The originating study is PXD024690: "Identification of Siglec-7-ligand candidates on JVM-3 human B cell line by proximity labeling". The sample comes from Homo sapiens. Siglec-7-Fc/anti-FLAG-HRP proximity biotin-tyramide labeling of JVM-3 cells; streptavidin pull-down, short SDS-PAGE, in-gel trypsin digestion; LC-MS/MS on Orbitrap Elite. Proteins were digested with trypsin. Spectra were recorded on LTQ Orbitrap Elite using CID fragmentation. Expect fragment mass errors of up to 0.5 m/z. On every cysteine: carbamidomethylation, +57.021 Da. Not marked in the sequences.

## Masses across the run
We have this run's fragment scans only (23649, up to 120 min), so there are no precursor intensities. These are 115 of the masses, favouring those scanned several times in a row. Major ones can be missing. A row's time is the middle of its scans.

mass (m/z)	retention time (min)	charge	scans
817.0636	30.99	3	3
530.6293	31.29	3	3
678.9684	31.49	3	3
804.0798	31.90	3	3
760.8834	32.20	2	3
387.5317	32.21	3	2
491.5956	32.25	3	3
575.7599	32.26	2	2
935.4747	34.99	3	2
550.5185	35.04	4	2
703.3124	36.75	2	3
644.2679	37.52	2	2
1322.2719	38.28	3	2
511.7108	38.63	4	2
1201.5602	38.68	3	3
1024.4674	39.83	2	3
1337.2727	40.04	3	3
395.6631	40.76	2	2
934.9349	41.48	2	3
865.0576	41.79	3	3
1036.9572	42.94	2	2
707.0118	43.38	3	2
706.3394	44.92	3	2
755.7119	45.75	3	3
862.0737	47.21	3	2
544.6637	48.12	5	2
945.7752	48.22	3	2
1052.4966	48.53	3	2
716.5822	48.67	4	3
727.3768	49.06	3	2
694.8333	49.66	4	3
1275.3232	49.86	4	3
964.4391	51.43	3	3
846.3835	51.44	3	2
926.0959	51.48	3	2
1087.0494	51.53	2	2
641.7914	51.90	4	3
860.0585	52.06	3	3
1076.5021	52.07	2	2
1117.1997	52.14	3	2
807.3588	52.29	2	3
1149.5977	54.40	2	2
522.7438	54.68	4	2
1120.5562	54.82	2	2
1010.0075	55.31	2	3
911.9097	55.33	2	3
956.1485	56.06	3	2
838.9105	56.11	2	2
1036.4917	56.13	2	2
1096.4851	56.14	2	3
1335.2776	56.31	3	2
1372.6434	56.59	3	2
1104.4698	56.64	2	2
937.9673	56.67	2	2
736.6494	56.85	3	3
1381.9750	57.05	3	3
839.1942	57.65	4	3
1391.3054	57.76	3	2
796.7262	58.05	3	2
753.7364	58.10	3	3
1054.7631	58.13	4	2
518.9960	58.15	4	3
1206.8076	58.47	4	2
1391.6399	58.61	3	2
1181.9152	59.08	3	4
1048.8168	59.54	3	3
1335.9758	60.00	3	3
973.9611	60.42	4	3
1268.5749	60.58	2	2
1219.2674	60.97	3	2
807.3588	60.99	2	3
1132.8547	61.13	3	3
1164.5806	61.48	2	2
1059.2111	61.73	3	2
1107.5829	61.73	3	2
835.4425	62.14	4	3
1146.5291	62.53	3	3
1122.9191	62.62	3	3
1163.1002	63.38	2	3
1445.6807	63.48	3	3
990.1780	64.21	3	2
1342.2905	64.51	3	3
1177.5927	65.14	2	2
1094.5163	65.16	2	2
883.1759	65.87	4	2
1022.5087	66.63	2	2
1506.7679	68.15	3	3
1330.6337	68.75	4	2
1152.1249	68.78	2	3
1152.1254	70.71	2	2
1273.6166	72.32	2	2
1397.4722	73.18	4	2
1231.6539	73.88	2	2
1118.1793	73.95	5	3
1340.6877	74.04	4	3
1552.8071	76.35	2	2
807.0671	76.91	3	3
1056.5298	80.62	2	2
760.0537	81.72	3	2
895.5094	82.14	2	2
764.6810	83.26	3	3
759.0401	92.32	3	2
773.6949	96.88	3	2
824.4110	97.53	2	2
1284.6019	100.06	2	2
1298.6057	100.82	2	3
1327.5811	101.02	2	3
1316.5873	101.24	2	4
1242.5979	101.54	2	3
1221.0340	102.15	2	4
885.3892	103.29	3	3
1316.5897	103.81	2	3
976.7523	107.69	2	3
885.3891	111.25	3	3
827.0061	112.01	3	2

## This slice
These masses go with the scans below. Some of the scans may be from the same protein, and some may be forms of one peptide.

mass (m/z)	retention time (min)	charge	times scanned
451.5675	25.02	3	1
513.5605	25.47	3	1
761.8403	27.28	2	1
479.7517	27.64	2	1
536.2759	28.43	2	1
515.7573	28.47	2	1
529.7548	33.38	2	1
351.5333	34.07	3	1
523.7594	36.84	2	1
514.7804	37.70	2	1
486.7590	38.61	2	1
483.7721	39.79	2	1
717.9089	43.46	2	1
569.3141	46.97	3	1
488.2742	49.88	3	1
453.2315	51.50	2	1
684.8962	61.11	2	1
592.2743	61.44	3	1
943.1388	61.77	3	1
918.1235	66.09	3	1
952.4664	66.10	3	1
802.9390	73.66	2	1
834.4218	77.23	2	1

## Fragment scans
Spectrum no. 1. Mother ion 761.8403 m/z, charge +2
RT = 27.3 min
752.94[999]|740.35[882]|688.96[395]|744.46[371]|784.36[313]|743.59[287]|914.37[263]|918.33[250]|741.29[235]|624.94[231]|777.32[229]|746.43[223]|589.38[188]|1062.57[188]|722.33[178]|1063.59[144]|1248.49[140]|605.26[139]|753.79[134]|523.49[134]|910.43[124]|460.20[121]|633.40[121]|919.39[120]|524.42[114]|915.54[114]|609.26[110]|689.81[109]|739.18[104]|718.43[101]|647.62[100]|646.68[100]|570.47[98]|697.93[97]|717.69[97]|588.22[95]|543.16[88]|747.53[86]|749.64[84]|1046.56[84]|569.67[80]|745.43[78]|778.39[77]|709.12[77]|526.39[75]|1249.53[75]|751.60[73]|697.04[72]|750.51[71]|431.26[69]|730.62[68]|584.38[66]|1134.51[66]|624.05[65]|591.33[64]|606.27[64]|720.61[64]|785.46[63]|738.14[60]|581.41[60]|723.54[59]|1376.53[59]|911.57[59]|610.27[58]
Assigned peaks: {"605.26": "y(5)", "777.32": "y(7) +GD", "914.37": "y(8) +H", "526.39": "y(9)++ +H", "569.67": "y(10)++ +S", "609.26": "b(5)", "746.43": "b(6) +H", "918.33": "b(8) +GD", "589.38": "b(10)++ +QM", "1248.49": "b(11) +A", "1376.53": "b(12) +Q", "688.96": "b(12)++", "460.20": "y(4)-NH3", "588.22": "y(5)-NH3", "591.33": "b(5)-H2O", "752.94": "precursor-H2O++", "606.27": "y(5) isotope", "610.27": "b(5) isotope", "747.53": "b(6) isotope", "778.39": "y(7) isotope", "915.54": "y(8) isotope", "919.39": "b(8) isotope"}
Candidate peptides:
* [Formyl]-NLESHHGDQMAQK (85%)
Source protein: Low affinity immunoglobulin epsilon Fc receptor (FCER2, P06734)

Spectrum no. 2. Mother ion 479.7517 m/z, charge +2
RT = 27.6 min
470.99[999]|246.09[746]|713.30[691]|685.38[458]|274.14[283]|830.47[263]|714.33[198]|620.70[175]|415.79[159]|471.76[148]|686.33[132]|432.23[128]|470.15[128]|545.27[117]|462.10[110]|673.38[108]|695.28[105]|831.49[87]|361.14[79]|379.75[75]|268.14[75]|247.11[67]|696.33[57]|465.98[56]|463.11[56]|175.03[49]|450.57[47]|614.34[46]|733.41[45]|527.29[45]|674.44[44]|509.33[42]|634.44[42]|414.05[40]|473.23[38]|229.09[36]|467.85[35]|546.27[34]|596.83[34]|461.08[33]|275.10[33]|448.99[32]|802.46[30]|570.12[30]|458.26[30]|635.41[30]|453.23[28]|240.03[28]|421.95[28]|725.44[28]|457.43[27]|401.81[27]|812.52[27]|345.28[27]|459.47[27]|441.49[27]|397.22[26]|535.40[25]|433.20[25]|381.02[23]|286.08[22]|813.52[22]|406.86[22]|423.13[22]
Assigned peaks: no assignments
Candidate peptides: unassigned

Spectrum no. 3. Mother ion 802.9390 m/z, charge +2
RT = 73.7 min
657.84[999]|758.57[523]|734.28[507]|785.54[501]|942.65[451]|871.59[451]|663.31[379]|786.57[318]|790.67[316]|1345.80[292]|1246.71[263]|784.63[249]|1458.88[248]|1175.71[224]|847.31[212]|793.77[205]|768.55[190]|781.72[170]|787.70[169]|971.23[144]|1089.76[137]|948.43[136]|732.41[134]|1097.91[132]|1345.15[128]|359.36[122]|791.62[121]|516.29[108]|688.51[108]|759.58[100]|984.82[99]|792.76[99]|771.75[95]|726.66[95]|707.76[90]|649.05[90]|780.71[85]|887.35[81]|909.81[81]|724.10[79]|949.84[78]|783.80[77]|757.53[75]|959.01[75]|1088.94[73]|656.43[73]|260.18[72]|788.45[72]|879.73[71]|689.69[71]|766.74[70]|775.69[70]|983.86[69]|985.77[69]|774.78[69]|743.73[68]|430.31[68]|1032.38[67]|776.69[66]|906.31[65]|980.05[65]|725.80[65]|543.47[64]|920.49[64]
Assigned peaks: {"260.18": "y(2) +LK", "359.36": "y(3) +V", "430.31": "y(4) +A", "543.47": "y(5) +I", "758.57": "y(7) +TN", "871.59": "y(8) +L", "942.65": "y(9) +A", "1089.76": "y(10) +F", "516.29": "b(4)", "663.31": "b(5) +F", "734.28": "b(6) +A", "847.31": "b(7) +L", "948.43": "b(8) +T", "1175.71": "b(10) +NI", "1246.71": "b(11) +A", "1345.80": "b(12) +V", "1458.88": "b(13) +L", "649.05": "y(12)-H2O++", "920.49": "a(8)", "657.84": "y(12)++ or y(6)", "759.58": "y(7) isotope"}
Candidate peptides:
* [Formyl]-FDPQFALTNIAVLK (90%)
Source protein: HLA class II histocompatibility antigen, DQ alpha 1 chain (HLA-DQA1, P01909)

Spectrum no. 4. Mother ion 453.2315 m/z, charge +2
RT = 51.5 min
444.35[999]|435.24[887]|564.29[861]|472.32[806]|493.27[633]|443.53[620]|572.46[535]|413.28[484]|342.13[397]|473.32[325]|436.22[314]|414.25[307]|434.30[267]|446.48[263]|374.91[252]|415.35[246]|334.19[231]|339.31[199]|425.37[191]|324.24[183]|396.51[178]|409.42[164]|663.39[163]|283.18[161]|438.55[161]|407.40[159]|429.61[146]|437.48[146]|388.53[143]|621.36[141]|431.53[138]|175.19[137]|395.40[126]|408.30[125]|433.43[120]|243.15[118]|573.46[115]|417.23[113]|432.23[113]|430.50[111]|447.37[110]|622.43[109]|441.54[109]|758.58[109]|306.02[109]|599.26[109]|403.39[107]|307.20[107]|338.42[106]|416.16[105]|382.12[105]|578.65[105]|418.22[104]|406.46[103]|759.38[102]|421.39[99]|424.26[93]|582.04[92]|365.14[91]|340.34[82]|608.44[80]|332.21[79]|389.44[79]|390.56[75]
Assigned peaks: {"307.20": "y(2) +CK", "493.27": "y(3) +W", "564.29": "y(4) +A", "663.39": "y(5) +V", "332.21": "y(5)++", "243.15": "b(2) +[Formyl]-IT", "342.13": "b(3) +V", "413.28": "b(4) +A", "599.26": "b(5) +W", "324.24": "b(3)-H2O", "444.35": "precursor-H2O++"}
Candidate peptides:
* [Formyl]-ITVAWCK (75%)
* IT[Formyl]VAWCK (15%)
Source protein: DNA topoisomerase 1 (TOP1, P11387)

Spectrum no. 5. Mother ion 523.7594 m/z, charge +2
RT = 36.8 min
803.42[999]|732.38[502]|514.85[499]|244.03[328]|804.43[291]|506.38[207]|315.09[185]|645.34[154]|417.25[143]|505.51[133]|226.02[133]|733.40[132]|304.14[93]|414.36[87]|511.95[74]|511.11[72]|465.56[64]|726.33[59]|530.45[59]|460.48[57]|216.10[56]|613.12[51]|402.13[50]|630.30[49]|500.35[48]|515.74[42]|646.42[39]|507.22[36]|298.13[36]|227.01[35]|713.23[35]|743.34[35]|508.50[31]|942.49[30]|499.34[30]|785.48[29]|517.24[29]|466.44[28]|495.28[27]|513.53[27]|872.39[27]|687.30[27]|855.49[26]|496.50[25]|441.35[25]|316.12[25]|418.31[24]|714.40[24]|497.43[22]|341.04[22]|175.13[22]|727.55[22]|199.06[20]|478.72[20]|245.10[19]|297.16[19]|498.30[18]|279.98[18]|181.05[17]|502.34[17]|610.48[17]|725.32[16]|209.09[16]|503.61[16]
Assigned peaks: {"175.13": "y(1) +R", "304.14": "y(2) +E", "417.25": "y(3) +L", "530.45": "y(4) +L", "645.34": "y(5) +D", "732.38": "y(6) +S", "803.42": "y(7) +A", "244.03": "b(2) +NE", "315.09": "b(3) +A", "402.13": "b(4) +S", "517.24": "b(5) +D", "630.30": "b(6) +L", "743.34": "b(7) +L", "872.39": "b(8) +E", "785.48": "y(7)-H2O", "226.02": "b(2)-H2O", "298.13": "b(3)-NH3", "725.32": "b(7)-H2O", "726.33": "b(7)-NH3", "216.10": "a(2)", "514.85": "precursor-H2O++", "418.31": "y(3) isotope", "646.42": "y(5) isotope", "733.40": "y(6) isotope", "804.43": "y(7) isotope"}
Candidate peptides:
* NEASDLLER (99%)
Source protein: Low affinity immunoglobulin epsilon Fc receptor (FCER2, P06734)

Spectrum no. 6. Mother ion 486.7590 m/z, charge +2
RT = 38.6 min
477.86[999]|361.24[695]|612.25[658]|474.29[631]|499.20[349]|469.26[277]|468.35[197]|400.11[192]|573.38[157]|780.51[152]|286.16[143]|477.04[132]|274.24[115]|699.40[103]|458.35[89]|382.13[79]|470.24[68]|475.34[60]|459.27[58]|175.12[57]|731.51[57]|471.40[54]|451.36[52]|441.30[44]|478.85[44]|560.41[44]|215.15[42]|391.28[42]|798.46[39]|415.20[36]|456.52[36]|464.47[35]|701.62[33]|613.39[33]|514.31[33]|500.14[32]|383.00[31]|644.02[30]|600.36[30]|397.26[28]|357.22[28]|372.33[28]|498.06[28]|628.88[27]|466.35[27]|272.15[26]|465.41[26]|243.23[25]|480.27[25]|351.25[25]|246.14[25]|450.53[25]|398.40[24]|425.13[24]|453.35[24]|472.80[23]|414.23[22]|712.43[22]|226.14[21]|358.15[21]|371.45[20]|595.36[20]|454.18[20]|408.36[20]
Assigned peaks: {"175.12": "y(1) +R", "274.24": "y(2) +V", "361.24": "y(3) +S", "474.29": "y(4) +L", "573.38": "y(5) +V", "272.15": "b(2) +[Formyl]-EN", "400.11": "b(3) +Q", "499.20": "b(4) +V", "612.25": "b(5) +L", "699.40": "b(6) +S", "382.13": "b(3)-H2O", "595.36": "b(5)-NH3", "780.51": "b(7)-H2O", "477.86": "precursor-H2O++", "475.34": "y(4) isotope", "500.14": "b(4) isotope", "613.39": "b(5) isotope"}
Candidate peptides:
* [Formyl]-ENQVLSVR (90%)
Source protein: Bone marrow stromal antigen 2 (BST2, Q10589)

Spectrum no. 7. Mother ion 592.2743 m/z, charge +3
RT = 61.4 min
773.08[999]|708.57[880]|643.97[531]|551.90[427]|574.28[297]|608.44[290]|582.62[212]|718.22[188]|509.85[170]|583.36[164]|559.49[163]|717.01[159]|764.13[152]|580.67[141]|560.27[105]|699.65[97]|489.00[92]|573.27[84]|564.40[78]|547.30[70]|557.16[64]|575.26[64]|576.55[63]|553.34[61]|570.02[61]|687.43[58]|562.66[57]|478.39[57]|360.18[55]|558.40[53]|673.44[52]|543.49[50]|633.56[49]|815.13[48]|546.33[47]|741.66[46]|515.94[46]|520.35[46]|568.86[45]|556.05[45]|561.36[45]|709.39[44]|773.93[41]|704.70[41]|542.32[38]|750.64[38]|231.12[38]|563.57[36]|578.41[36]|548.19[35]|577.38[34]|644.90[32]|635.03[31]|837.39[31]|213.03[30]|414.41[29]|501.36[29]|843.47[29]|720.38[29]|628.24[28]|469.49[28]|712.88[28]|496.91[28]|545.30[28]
Assigned peaks: {"551.90": "y(8)++", "643.97": "y(10)++ +AL", "708.57": "y(11)++ +E", "773.08": "y(12)++ +E", "559.49": "y(13)+++ +M", "231.12": "b(2) +[Formyl]-AM", "360.18": "b(3) +E", "489.00": "b(4) +E", "764.13": "y(12)-H2O++"}
Candidate peptides:
* [Formyl]-AMEEALFQHFMHQK (85%)
Source protein: Sp110 nuclear body protein (SP110, Q9HB58)

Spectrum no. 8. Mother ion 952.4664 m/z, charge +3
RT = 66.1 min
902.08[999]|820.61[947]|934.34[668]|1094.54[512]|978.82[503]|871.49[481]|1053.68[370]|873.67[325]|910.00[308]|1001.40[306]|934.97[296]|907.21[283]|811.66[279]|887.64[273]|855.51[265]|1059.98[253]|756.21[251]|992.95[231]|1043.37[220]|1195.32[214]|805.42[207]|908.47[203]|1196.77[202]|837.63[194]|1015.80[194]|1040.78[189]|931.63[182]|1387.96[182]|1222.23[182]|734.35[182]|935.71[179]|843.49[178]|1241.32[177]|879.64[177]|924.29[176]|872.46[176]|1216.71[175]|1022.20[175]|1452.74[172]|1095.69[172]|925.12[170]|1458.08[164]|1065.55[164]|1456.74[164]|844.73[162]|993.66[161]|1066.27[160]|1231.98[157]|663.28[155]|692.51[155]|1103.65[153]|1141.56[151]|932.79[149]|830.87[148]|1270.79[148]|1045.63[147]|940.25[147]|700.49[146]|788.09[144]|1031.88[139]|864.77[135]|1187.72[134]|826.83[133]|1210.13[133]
Assigned peaks: {"855.51": "y(7)", "1053.68": "y(9) +VV", "1216.71": "y(10) +Y", "1231.98": "y(21)++", "734.35": "b(6)", "871.49": "b(7) +H", "756.21": "b(13)++", "820.61": "b(14)++ +E", "902.08": "b(15)++ +Y", "1001.40": "b(17)++ +VV", "1065.55": "b(18)++ +E", "1196.77": "b(20)++ +FD", "872.46": "b(7) isotope"}
Candidate peptides:
* [Formyl]-VEHINLHPELDGQEYVVEFDFLGK (80%)
Source protein: DNA topoisomerase 1 (TOP1, P11387), if the peptide is right

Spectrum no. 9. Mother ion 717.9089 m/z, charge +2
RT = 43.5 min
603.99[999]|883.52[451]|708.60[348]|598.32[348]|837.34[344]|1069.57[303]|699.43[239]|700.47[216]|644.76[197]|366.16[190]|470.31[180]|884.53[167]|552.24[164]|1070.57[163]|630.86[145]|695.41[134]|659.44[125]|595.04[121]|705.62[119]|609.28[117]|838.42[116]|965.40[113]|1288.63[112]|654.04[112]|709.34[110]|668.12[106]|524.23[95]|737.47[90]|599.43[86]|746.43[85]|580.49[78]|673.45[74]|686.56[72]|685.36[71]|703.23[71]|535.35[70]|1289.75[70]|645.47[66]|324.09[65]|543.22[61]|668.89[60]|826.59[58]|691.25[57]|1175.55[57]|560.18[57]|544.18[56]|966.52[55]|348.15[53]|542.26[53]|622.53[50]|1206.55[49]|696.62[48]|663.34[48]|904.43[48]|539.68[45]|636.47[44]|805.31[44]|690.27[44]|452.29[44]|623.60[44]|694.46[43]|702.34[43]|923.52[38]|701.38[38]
Assigned peaks: {"470.31": "y(4)", "598.32": "y(5) +K", "826.59": "y(7) +LD", "883.52": "y(8) +G", "1069.57": "y(9) +W", "535.35": "y(9)++", "603.99": "y(10)++ +H", "366.16": "b(3) +VEH", "552.24": "b(4) +W", "609.28": "b(5) +G", "837.34": "b(7) +LD", "965.40": "b(8) +K", "1175.55": "b(10) +PL", "1288.63": "b(11) +L", "644.76": "b(11)++", "452.29": "y(4)-H2O", "695.41": "y(6)-H2O", "595.04": "y(10)-H2O++", "659.44": "y(11)-H2O++", "348.15": "b(3)-H2O", "524.23": "a(4)", "708.60": "precursor-H2O++", "599.43": "y(5) isotope", "838.42": "b(7) isotope", "884.53": "y(8) isotope", "966.52": "b(8) isotope", "1070.57": "y(9) isotope", "1289.75": "b(11) isotope"}
Candidate peptides:
* VEHWGLDKPLLK (99%)
Source protein: HLA class II histocompatibility antigen, DQ alpha 1 chain (HLA-DQA1, P01909)

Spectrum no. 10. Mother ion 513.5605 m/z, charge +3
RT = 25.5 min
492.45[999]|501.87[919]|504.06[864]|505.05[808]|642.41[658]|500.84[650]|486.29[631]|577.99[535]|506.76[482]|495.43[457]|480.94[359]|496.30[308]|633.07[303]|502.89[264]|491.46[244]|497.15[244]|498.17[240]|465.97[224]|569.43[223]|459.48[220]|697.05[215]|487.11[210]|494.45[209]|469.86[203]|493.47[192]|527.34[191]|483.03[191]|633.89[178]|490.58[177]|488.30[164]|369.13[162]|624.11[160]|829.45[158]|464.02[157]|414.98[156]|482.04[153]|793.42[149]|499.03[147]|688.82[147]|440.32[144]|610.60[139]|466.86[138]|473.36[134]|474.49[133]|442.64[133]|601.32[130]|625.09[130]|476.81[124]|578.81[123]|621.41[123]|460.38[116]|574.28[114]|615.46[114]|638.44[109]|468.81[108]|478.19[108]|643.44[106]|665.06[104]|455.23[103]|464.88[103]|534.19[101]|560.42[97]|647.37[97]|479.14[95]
Compared with scan 1, this peptide measures about 15.99 Da heavier. Moved by the same mass, divided by the ion's charge: that scan's b(12)++ to 697.05, y(5) to 621.41, y(7) to 793.42, y(9)++ to 534.19, y(10)++ to 577.99.
Assigned peaks: {"621.41": "y(5)", "793.42": "y(7) +GD", "465.97": "y(8)++ +H", "534.19": "y(9)++ +H", "577.99": "y(10)++ +S", "642.41": "y(11)++ +E", "633.07": "b(11)++", "697.05": "b(12)++ +Q"}
Candidate peptides:
* [Formyl]-NLESHHGDQM[Oxidation]AQK (55%)
Source protein: Low affinity immunoglobulin epsilon Fc receptor (FCER2, P06734), if the peptide is right

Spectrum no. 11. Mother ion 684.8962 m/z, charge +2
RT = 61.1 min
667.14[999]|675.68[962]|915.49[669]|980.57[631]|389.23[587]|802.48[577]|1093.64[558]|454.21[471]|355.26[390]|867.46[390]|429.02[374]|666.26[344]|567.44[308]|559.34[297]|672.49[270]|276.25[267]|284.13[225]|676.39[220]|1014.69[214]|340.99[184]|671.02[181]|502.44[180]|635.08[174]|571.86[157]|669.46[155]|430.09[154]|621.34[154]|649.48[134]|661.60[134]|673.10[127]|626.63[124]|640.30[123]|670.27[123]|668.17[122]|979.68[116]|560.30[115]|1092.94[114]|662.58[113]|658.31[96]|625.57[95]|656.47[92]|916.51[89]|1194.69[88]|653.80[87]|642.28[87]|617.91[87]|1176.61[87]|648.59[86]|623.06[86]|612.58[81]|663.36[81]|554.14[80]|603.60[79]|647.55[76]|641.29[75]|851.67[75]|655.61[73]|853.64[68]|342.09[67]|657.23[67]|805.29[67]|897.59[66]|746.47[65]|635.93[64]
Assigned peaks: {"276.25": "y(2) +TR", "389.23": "y(3) +I", "502.44": "y(4) +L", "559.34": "y(5) +G", "802.48": "y(7) +DQ", "915.49": "y(8) +I", "1014.69": "y(9) +V", "571.86": "y(11)++ +GA", "621.34": "y(12)++ +V", "284.13": "b(3) +[Formyl]-VVG", "355.26": "b(4) +A", "454.21": "b(5) +V", "567.44": "b(6) +I", "867.46": "b(9) +DQG", "980.57": "b(10) +L", "1093.64": "b(11) +I", "1194.69": "b(12) +T", "669.46": "y(6)-H2O", "897.59": "y(8)-H2O", "1176.61": "b(12)-H2O", "675.68": "precursor-H2O++", "560.30": "y(5) isotope", "916.51": "y(8) isotope"}
Candidate peptides:
* [Formyl]-VVGAVIDQGLITR (90%)
Source protein: Uncharacterized protein C11orf98 (C11orf98, E9PRG8)

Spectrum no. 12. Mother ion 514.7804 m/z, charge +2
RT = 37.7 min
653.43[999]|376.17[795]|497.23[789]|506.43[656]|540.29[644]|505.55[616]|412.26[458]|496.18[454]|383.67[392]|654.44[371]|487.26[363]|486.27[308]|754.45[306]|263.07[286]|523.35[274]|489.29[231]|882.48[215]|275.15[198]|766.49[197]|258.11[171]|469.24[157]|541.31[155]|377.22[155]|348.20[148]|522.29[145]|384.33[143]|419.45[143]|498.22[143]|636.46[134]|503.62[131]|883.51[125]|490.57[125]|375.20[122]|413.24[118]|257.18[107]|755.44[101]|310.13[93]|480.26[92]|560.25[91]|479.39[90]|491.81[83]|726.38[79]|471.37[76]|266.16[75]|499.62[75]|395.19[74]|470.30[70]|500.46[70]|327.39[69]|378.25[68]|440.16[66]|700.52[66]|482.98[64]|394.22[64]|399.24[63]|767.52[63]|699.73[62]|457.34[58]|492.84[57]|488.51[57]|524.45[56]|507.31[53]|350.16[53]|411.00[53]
Assigned peaks: {"275.15": "y(2) +QK", "412.26": "y(3) +H", "540.29": "y(4) +Q", "653.43": "y(5) +I", "327.39": "y(5)++", "766.49": "y(6) +L", "383.67": "y(6)++", "419.45": "y(7)++ +A", "263.07": "b(2) +[Formyl]-YA", "376.17": "b(3) +L", "489.29": "b(4) +I", "754.45": "b(6) +QH", "882.48": "b(7) +Q", "257.18": "y(2)-H2O", "394.22": "y(3)-H2O", "395.19": "y(3)-NH3", "471.37": "b(4)-H2O", "348.20": "a(3)", "726.38": "a(6)", "505.55": "precursor-H2O++", "377.22": "b(3) isotope", "413.24": "y(3) isotope", "541.31": "y(4) isotope", "654.44": "y(5) isotope", "755.44": "b(6) isotope", "767.52": "y(6) isotope", "883.51": "b(7) isotope"}
Candidate peptides:
* [Formyl]-YALIQHQK (90%)
Source protein: Transcriptional repressor CTCF (CTCF, P49711) (or a close relative)

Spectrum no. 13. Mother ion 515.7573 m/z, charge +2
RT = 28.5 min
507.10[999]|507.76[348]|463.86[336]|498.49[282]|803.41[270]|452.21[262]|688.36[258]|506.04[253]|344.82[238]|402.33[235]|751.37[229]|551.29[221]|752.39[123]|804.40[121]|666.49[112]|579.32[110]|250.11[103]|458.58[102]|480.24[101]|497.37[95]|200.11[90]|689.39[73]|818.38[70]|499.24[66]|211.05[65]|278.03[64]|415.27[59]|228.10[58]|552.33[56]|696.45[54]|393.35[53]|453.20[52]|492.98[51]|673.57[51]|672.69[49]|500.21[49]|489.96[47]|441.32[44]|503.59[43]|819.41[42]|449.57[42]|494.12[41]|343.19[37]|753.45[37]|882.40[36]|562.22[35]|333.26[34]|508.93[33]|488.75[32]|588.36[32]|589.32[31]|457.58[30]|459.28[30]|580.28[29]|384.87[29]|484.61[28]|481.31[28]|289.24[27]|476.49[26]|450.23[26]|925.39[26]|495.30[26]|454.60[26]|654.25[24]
Assigned peaks: {"289.24": "y(2) +NR", "452.21": "y(3) +Y", "551.29": "y(4) +V", "688.36": "y(5) +H", "344.82": "y(5)++", "803.41": "y(6) +D", "402.33": "y(6)++", "228.10": "b(2) +NL", "343.19": "b(3) +D", "480.24": "b(4) +H", "579.32": "b(5) +V", "211.05": "b(2)-NH3", "562.22": "b(5)-NH3", "200.11": "a(2)", "507.10": "precursor-H2O++", "453.20": "y(3) isotope", "481.31": "b(4) isotope", "552.33": "y(4) isotope", "580.28": "b(5) isotope", "689.39": "y(5) isotope", "804.40": "y(6) isotope"}
Candidate peptides:
* NLDHVYNR (99%)
Source protein: Leukocyte antigen CD37 (CD37, P11049)

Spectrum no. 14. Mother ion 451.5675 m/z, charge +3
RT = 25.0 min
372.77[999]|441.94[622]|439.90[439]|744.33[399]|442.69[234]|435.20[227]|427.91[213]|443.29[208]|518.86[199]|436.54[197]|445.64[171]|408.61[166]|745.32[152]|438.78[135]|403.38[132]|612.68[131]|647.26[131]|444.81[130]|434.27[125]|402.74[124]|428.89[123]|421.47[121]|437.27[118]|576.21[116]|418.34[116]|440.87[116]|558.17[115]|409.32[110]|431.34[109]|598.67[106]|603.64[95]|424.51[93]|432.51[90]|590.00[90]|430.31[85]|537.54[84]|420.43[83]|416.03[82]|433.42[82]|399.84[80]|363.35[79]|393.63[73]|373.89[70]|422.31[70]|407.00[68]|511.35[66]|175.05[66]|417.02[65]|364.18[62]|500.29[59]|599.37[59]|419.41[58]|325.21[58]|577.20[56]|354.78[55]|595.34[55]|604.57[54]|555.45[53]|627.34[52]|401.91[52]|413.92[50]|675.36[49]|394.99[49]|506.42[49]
Assigned peaks: {"627.34": "y(5)", "518.86": "y(9)++", "598.67": "y(10)++ +C", "511.35": "b(4)", "555.45": "b(9)++", "445.64": "precursor-H2O+++"}
Candidate peptides:
* [Formyl]-KCGHTNNLRPK (25%)
* K[Formyl]CGHTNNLRPK (10%)
Source protein: Ubiquitin-ribosomal protein eL40 fusion protein (UBA52, P62987), if the peptide is right

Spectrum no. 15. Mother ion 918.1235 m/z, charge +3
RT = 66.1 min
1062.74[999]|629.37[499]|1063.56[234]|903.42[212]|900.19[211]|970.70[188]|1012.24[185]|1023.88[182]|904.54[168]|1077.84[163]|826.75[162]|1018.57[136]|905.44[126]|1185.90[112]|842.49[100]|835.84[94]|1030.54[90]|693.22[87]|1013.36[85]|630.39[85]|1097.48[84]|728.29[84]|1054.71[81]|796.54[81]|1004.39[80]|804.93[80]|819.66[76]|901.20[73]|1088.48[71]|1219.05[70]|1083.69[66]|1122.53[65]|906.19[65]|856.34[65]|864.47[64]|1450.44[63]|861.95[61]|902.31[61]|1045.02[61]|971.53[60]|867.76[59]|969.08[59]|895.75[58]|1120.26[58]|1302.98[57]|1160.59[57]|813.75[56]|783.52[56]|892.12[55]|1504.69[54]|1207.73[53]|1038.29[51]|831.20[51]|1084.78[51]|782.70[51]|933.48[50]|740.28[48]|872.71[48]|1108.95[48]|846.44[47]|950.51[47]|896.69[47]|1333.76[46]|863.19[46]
Assigned peaks: {"629.37": "y(5)", "728.29": "y(6) +V", "842.49": "y(7) +N", "970.70": "y(8) +Q", "1083.69": "y(9) +I", "1030.54": "y(17)++", "1185.90": "y(19)++ +YF", "693.22": "b(5)", "903.42": "b(7) +PI", "835.84": "b(13)++", "892.12": "b(14)++ +I", "1062.74": "b(17)++ +QNV", "1504.69": "b(12)-H2O", "630.39": "y(5) isotope", "971.53": "y(8) isotope", "1084.78": "y(9) isotope"}
Candidate peptides:
* [Formyl]-EKPYFPIPEEYTFIQNVPLEDR (35%)
Source protein: Heterogeneous nuclear ribonucleoprotein U (HNRNPU, Q00839), if the peptide is right

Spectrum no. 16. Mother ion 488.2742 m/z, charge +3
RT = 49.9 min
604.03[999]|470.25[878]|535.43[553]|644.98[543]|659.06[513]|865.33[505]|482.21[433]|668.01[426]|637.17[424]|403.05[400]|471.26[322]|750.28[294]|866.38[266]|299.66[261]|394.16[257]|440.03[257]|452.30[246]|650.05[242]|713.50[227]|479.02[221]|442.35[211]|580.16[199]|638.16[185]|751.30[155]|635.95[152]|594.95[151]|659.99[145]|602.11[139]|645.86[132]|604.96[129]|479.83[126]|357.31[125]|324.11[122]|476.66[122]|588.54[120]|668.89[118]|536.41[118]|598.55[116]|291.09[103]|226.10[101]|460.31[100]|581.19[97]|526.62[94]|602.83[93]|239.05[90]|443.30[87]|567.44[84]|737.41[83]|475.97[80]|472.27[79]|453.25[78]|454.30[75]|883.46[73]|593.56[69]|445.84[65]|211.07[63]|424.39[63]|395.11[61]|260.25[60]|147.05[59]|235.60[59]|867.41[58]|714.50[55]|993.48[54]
Against scan 9, the neutral mass is about 28.00 Da heavier. Shared peaks include scan 9's y(4), y(8), y(9)++ and y(10)++. Moved by the same mass: that scan's b(3) to 394.16, b(4) to 580.16, b(5) to 637.17, b(7) to 865.33, b(8) to 993.48.
Assigned peaks: {"147.05": "y(1) +K", "260.25": "y(2) +L", "470.25": "y(4) +PL", "235.60": "y(4)++", "299.66": "y(5)++ +K", "713.50": "y(6) +D", "883.46": "y(8) +GL", "442.35": "y(8)++", "535.43": "y(9)++ +W", "604.03": "y(10)++ +H", "403.05": "y(10)+++", "668.01": "y(11)++ +E", "445.84": "y(11)+++", "394.16": "b(3) +[Formyl]-VEH", "580.16": "b(4) +W", "637.17": "b(5) +G", "750.28": "b(6) +L", "865.33": "b(7) +D", "993.48": "b(8) +K", "602.11": "b(10)++ +PL", "659.06": "b(11)++ +L", "452.30": "y(4)-H2O", "594.95": "y(10)-H2O++", "239.05": "b(2)-H2O", "357.31": "y(6)++ or y(9)+++", "482.21": "precursor-H2O+++", "395.11": "b(3) isotope", "471.26": "y(4) isotope", "581.19": "b(4) isotope", "638.16": "b(5) isotope", "714.50": "y(6) isotope", "751.30": "b(6) isotope", "866.38": "b(7) isotope"}
Candidate peptides:
* [Formyl]-VEHWGLDKPLLK (85%)
Source protein: HLA class II histocompatibility antigen, DQ alpha 1 chain (HLA-DQA1, P01909)

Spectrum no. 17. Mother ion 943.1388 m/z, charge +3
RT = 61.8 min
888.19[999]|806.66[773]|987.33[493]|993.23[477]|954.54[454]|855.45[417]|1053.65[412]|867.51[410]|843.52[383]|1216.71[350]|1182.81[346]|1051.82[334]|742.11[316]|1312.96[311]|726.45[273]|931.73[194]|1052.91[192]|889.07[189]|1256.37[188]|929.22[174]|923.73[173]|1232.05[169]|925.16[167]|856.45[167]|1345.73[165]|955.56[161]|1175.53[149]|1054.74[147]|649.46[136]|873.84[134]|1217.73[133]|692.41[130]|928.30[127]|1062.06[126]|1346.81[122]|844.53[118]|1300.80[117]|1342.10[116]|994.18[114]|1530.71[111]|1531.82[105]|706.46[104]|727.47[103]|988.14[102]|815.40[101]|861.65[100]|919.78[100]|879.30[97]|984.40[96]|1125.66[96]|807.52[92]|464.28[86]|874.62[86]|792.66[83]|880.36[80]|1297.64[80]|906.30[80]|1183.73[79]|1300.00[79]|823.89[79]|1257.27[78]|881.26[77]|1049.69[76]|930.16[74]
Assigned peaks: {"464.28": "y(4)", "726.45": "y(6) +FD", "855.45": "y(7) +E", "954.54": "y(8) +V", "1053.65": "y(9) +V", "1216.71": "y(10) +Y", "1345.73": "y(11) +E", "1530.71": "y(13) +GQ", "823.89": "y(14)++ +D", "993.23": "y(17)++ +PEL", "1175.53": "y(20)++ +NLH", "1232.05": "y(21)++ +I", "1300.00": "y(22)++ +H", "867.51": "y(22)+++", "706.46": "b(6)", "843.52": "b(7) +H", "1297.64": "b(11)", "649.46": "b(11)++", "742.11": "b(13)++ +GQ", "806.66": "b(14)++ +E", "888.19": "b(15)++ +Y", "987.33": "b(17)++ +VV", "1051.82": "b(18)++ +E", "1182.81": "b(20)++ +FD", "1256.37": "b(21)++ +F", "1312.96": "b(22)++ +L", "727.47": "y(6) isotope", "844.53": "b(7) isotope", "856.45": "y(7) isotope", "955.56": "y(8) isotope", "1054.74": "y(9) isotope", "1217.73": "y(10) isotope", "1346.81": "y(11) isotope", "1531.82": "y(13) isotope"}
Candidate peptides:
* VEHINLHPELDGQEYVVEFDFLGK (99%)
Source protein: DNA topoisomerase 1 (TOP1, P11387)

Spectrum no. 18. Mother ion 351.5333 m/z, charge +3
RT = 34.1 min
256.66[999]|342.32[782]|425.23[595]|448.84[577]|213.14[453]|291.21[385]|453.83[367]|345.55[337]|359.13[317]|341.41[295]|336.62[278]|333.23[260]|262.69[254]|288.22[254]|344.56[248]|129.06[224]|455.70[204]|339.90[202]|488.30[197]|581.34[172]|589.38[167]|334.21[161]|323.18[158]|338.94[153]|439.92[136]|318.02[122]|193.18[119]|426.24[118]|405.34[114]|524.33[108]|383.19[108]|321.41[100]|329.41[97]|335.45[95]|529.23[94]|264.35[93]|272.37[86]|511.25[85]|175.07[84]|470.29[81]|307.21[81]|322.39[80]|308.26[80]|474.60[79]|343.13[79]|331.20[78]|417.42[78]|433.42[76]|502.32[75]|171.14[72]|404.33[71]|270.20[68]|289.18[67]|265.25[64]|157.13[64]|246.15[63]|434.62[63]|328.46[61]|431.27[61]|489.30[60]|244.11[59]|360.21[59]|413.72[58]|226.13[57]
Assigned peaks: {"175.07": "y(1) +R", "288.22": "y(2) +L", "425.23": "y(3) +H", "213.14": "y(3)++", "524.33": "y(4) +V", "262.69": "y(4)++", "581.34": "y(5) +G", "291.21": "y(5)++", "405.34": "y(7)++ +DL", "448.84": "y(8)++ +S", "244.11": "b(2) +[Formyl]-KS", "359.13": "b(3) +D", "529.23": "b(5) +LG", "383.19": "b(7)++ +VH", "270.20": "y(2)-H2O", "226.13": "b(2)-H2O", "129.06": "a(1)", "331.20": "a(3)", "439.92": "b(8)++ or y(8)-H2O++", "345.55": "precursor-H2O+++", "360.21": "b(3) isotope", "426.24": "y(3) isotope"}
Candidate peptides:
* [Formyl]-KSDLGVHLR (85%)
Source protein: Transcriptional repressor CTCF (CTCF, P49711)

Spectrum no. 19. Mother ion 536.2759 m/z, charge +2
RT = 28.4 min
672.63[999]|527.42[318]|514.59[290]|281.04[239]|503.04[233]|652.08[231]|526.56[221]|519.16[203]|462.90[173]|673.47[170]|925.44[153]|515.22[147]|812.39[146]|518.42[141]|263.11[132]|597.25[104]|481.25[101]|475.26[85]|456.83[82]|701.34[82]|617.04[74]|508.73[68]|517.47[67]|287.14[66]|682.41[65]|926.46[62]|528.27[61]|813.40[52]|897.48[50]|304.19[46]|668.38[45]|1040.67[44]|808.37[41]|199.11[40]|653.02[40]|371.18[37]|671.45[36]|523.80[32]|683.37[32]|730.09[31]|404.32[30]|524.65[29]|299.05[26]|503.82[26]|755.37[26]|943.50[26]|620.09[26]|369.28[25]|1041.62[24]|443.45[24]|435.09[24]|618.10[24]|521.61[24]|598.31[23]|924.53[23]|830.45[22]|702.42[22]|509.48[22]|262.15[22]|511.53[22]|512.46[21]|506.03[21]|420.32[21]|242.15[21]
Assigned peaks: {"404.32": "y(4)", "475.26": "y(5) +A", "701.34": "y(7) +PE", "830.45": "y(8) +E", "371.18": "b(3) +[Formyl]-GRE", "597.25": "b(5) +PE", "668.38": "b(6) +A", "755.37": "b(7) +S", "812.39": "b(8) +G", "925.44": "b(9) +L", "527.42": "precursor-H2O++", "598.31": "b(5) isotope", "702.42": "y(7) isotope", "926.46": "b(9) isotope"}
Candidate peptides:
* [Formyl]-GREPEASGLK (75%)
Source protein: Ribosomal RNA processing protein 1 homolog B (RRP1B, Q14684), if the peptide is right

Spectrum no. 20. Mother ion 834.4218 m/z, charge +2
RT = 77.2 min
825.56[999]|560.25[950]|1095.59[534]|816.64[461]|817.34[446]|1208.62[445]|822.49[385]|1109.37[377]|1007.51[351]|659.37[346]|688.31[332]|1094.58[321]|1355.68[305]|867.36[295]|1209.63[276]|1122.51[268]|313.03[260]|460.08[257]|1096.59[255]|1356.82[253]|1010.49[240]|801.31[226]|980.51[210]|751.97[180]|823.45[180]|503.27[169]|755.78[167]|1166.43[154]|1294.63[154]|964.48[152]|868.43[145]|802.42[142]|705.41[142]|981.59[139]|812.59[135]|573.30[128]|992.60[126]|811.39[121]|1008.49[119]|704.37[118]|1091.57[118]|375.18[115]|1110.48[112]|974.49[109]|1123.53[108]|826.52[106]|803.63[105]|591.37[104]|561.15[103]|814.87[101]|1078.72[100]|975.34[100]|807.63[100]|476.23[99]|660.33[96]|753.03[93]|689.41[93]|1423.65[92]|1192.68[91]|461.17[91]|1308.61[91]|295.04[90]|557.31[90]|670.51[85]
Assigned peaks: {"476.23": "y(4)", "591.37": "y(5) +D", "704.37": "y(6) +L", "867.36": "y(7) +Y", "980.51": "y(8) +I", "1095.59": "y(9) +D", "1208.62": "y(10) +I", "1355.68": "y(11) +F", "313.03": "b(2) +[Formyl]-FH", "460.08": "b(3) +F", "573.30": "b(4) +I", "688.31": "b(5) +D", "801.31": "b(6) +I", "964.48": "b(7) +Y", "1192.68": "b(9) +LD", "295.04": "b(2)-H2O", "825.56": "precursor-H2O++", "461.17": "b(3) isotope", "689.41": "b(5) isotope", "802.42": "b(6) isotope", "868.43": "y(7) isotope", "981.59": "y(8) isotope", "1096.59": "y(9) isotope", "1209.63": "y(10) isotope", "1356.82": "y(11) isotope"}
Candidate peptides:
* [Formyl]-FHFIDIYLDELSK (80%)
Source protein: Ribosomal RNA processing protein 1 homolog B (RRP1B, Q14684), if the peptide is right

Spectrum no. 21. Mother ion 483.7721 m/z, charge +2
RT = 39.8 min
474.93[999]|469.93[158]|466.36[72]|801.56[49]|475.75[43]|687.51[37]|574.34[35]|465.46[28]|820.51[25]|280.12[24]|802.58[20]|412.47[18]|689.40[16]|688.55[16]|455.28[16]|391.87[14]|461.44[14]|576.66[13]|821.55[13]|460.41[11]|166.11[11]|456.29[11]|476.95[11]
Assigned peaks: {"574.34": "y(5)", "687.51": "y(6) +L", "801.56": "y(7) +N", "166.11": "b(1) +[Formyl]-H", "280.12": "b(2) +N", "820.51": "b(7)", "689.40": "b(6)-H2O", "474.93": "precursor-H2O++", "688.55": "y(6) isotope", "821.55": "b(7) isotope"}
Candidate peptides:
* [Formyl]-HNLNSLIK (90%)
Source protein: HLA class II histocompatibility antigen, DQ alpha 1 chain (HLA-DQA1, P01909)

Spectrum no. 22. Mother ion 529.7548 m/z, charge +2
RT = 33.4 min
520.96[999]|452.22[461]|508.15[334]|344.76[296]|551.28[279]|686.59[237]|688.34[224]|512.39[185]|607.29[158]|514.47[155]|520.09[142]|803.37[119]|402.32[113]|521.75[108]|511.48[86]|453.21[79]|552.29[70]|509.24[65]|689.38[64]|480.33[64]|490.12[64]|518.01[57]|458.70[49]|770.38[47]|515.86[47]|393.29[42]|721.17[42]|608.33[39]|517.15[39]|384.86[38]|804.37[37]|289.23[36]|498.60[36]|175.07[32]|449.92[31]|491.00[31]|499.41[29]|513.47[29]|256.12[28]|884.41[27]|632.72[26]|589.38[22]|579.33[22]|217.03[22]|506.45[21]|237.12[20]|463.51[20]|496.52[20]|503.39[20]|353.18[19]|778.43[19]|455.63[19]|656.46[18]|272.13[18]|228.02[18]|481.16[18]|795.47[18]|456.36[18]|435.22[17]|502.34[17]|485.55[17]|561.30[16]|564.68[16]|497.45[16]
Compared with scan 13, this peptide measures about 28.00 Da heavier. Shared peaks include scan 13's y(2), y(3), y(4), y(5), y(5)++, y(6) and y(6)++. Moved by the same mass: that scan's b(2) to 256.12, b(4) to 508.15, b(5) to 607.29.
Assigned peaks: {"175.07": "y(1) +R", "289.23": "y(2) +N", "452.22": "y(3) +Y", "551.28": "y(4) +V", "688.34": "y(5) +H", "344.76": "y(5)++", "803.37": "y(6) +D", "402.32": "y(6)++", "458.70": "y(7)++ +L", "256.12": "b(2) +[Formyl]-NL", "508.15": "b(4) +DH", "607.29": "b(5) +V", "770.38": "b(6) +Y", "884.41": "b(7) +N", "490.12": "b(4)-H2O", "589.38": "b(5)-H2O", "579.33": "a(5)", "520.96": "precursor-H2O++", "453.21": "y(3) isotope", "509.24": "b(4) isotope", "552.29": "y(4) isotope", "608.33": "b(5) isotope", "689.38": "y(5) isotope", "804.37": "y(6) isotope"}
Candidate peptides:
* [Formyl]-NLDHVYNR (90%)
Source protein: Leukocyte antigen CD37 (CD37, P11049)

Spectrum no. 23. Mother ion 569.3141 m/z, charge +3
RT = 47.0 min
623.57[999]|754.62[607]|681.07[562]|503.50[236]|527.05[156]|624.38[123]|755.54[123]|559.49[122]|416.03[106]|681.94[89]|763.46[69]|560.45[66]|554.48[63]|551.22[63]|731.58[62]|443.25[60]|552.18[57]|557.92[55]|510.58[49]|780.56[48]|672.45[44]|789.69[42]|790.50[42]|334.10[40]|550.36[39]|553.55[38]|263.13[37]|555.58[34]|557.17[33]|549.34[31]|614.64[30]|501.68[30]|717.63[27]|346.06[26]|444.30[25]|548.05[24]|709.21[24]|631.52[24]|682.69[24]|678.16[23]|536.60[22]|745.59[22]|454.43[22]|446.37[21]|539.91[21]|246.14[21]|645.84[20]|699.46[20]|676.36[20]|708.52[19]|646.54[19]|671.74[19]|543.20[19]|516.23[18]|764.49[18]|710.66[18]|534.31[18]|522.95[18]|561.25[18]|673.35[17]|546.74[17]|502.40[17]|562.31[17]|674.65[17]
Assigned peaks: {"416.03": "y(4)", "623.57": "y(11)++", "681.07": "y(12)++ +D", "754.62": "y(13)++ +F", "503.50": "y(13)+++", "527.05": "y(14)+++ +A", "346.06": "b(3) +[Formyl]-VAF", "557.92": "b(5) +DP"}
Candidate peptides:
* [Formyl]-VAFDPEQKPLHGVLK (80%)
Source protein: Ribosomal RNA processing protein 1 homolog B (RRP1B, Q14684), if the peptide is right

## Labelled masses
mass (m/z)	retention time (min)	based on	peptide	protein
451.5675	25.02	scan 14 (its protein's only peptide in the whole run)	[Formyl]-KCGHTNNLRPK (only a guess)	UBA52, if the peptide is right (rests on one peptide)
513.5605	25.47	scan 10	[Formyl]-NLESHHGDQM[Oxidation]AQK (uncertain)	FCER2, if the peptide is right
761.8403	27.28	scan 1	[Formyl]-NLESHHGDQMAQK	FCER2
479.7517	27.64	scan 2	not assigned	-
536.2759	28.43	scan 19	[Formyl]-GREPEASGLK (uncertain)	RRP1B, if the peptide is right
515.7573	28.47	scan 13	NLDHVYNR	CD37
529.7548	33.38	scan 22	[Formyl]-NLDHVYNR	CD37
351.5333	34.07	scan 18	[Formyl]-KSDLGVHLR	CTCF
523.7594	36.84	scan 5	NEASDLLER	FCER2
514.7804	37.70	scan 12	[Formyl]-YALIQHQK	CTCF (or a close relative)
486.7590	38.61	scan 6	[Formyl]-ENQVLSVR	BST2
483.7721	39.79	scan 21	[Formyl]-HNLNSLIK	HLA-DQA1
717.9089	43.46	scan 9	VEHWGLDKPLLK	HLA-DQA1
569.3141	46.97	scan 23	[Formyl]-VAFDPEQKPLHGVLK (uncertain)	RRP1B, if the peptide is right
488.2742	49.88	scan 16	[Formyl]-VEHWGLDKPLLK	HLA-DQA1
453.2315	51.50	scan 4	[Formyl]-ITVAWCK (site uncertain)	TOP1
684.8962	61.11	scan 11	[Formyl]-VVGAVIDQGLITR	C11orf98
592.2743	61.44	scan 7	[Formyl]-AMEEALFQHFMHQK	SP110
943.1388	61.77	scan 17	VEHINLHPELDGQEYVVEFDFLGK	TOP1
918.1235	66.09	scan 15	[Formyl]-EKPYFPIPEEYTFIQNVPLEDR (only a guess)	HNRNPU, if the peptide is right
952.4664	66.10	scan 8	[Formyl]-VEHINLHPELDGQEYVVEFDFLGK (uncertain)	TOP1, if the peptide is right
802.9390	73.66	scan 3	[Formyl]-FDPQFALTNIAVLK	HLA-DQA1
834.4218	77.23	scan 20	[Formyl]-FHFIDIYLDELSK (uncertain)	RRP1B, if the peptide is right

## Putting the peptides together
- Scans 1 and 5: 2 peptides of Low affinity immunoglobulin epsilon Fc receptor (FCER2, P06734). These scans cover residues 70-82 and 132-140 of its 321 residues. Scan 10 may belong here too.
- Scans 3, 9, 16 and 21: 3 peptides of HLA class II histocompatibility antigen, DQ alpha 1 chain (HLA-DQA1, P01909). These scans cover residues 79-100 and 190-201 of its 254 residues.
- Scans 4 and 17: 2 peptides of DNA topoisomerase 1 (TOP1, P11387). These scans cover residues 509-532 and 728-734 of its 765 residues. Scan 8 may belong here too.
- Scans 12 and 18: 2 peptides of Transcriptional repressor CTCF (CTCF, P49711). These scans cover residues 449-457 and 480-487 of its 727 residues. 1 of the peptides could also come from a close relative.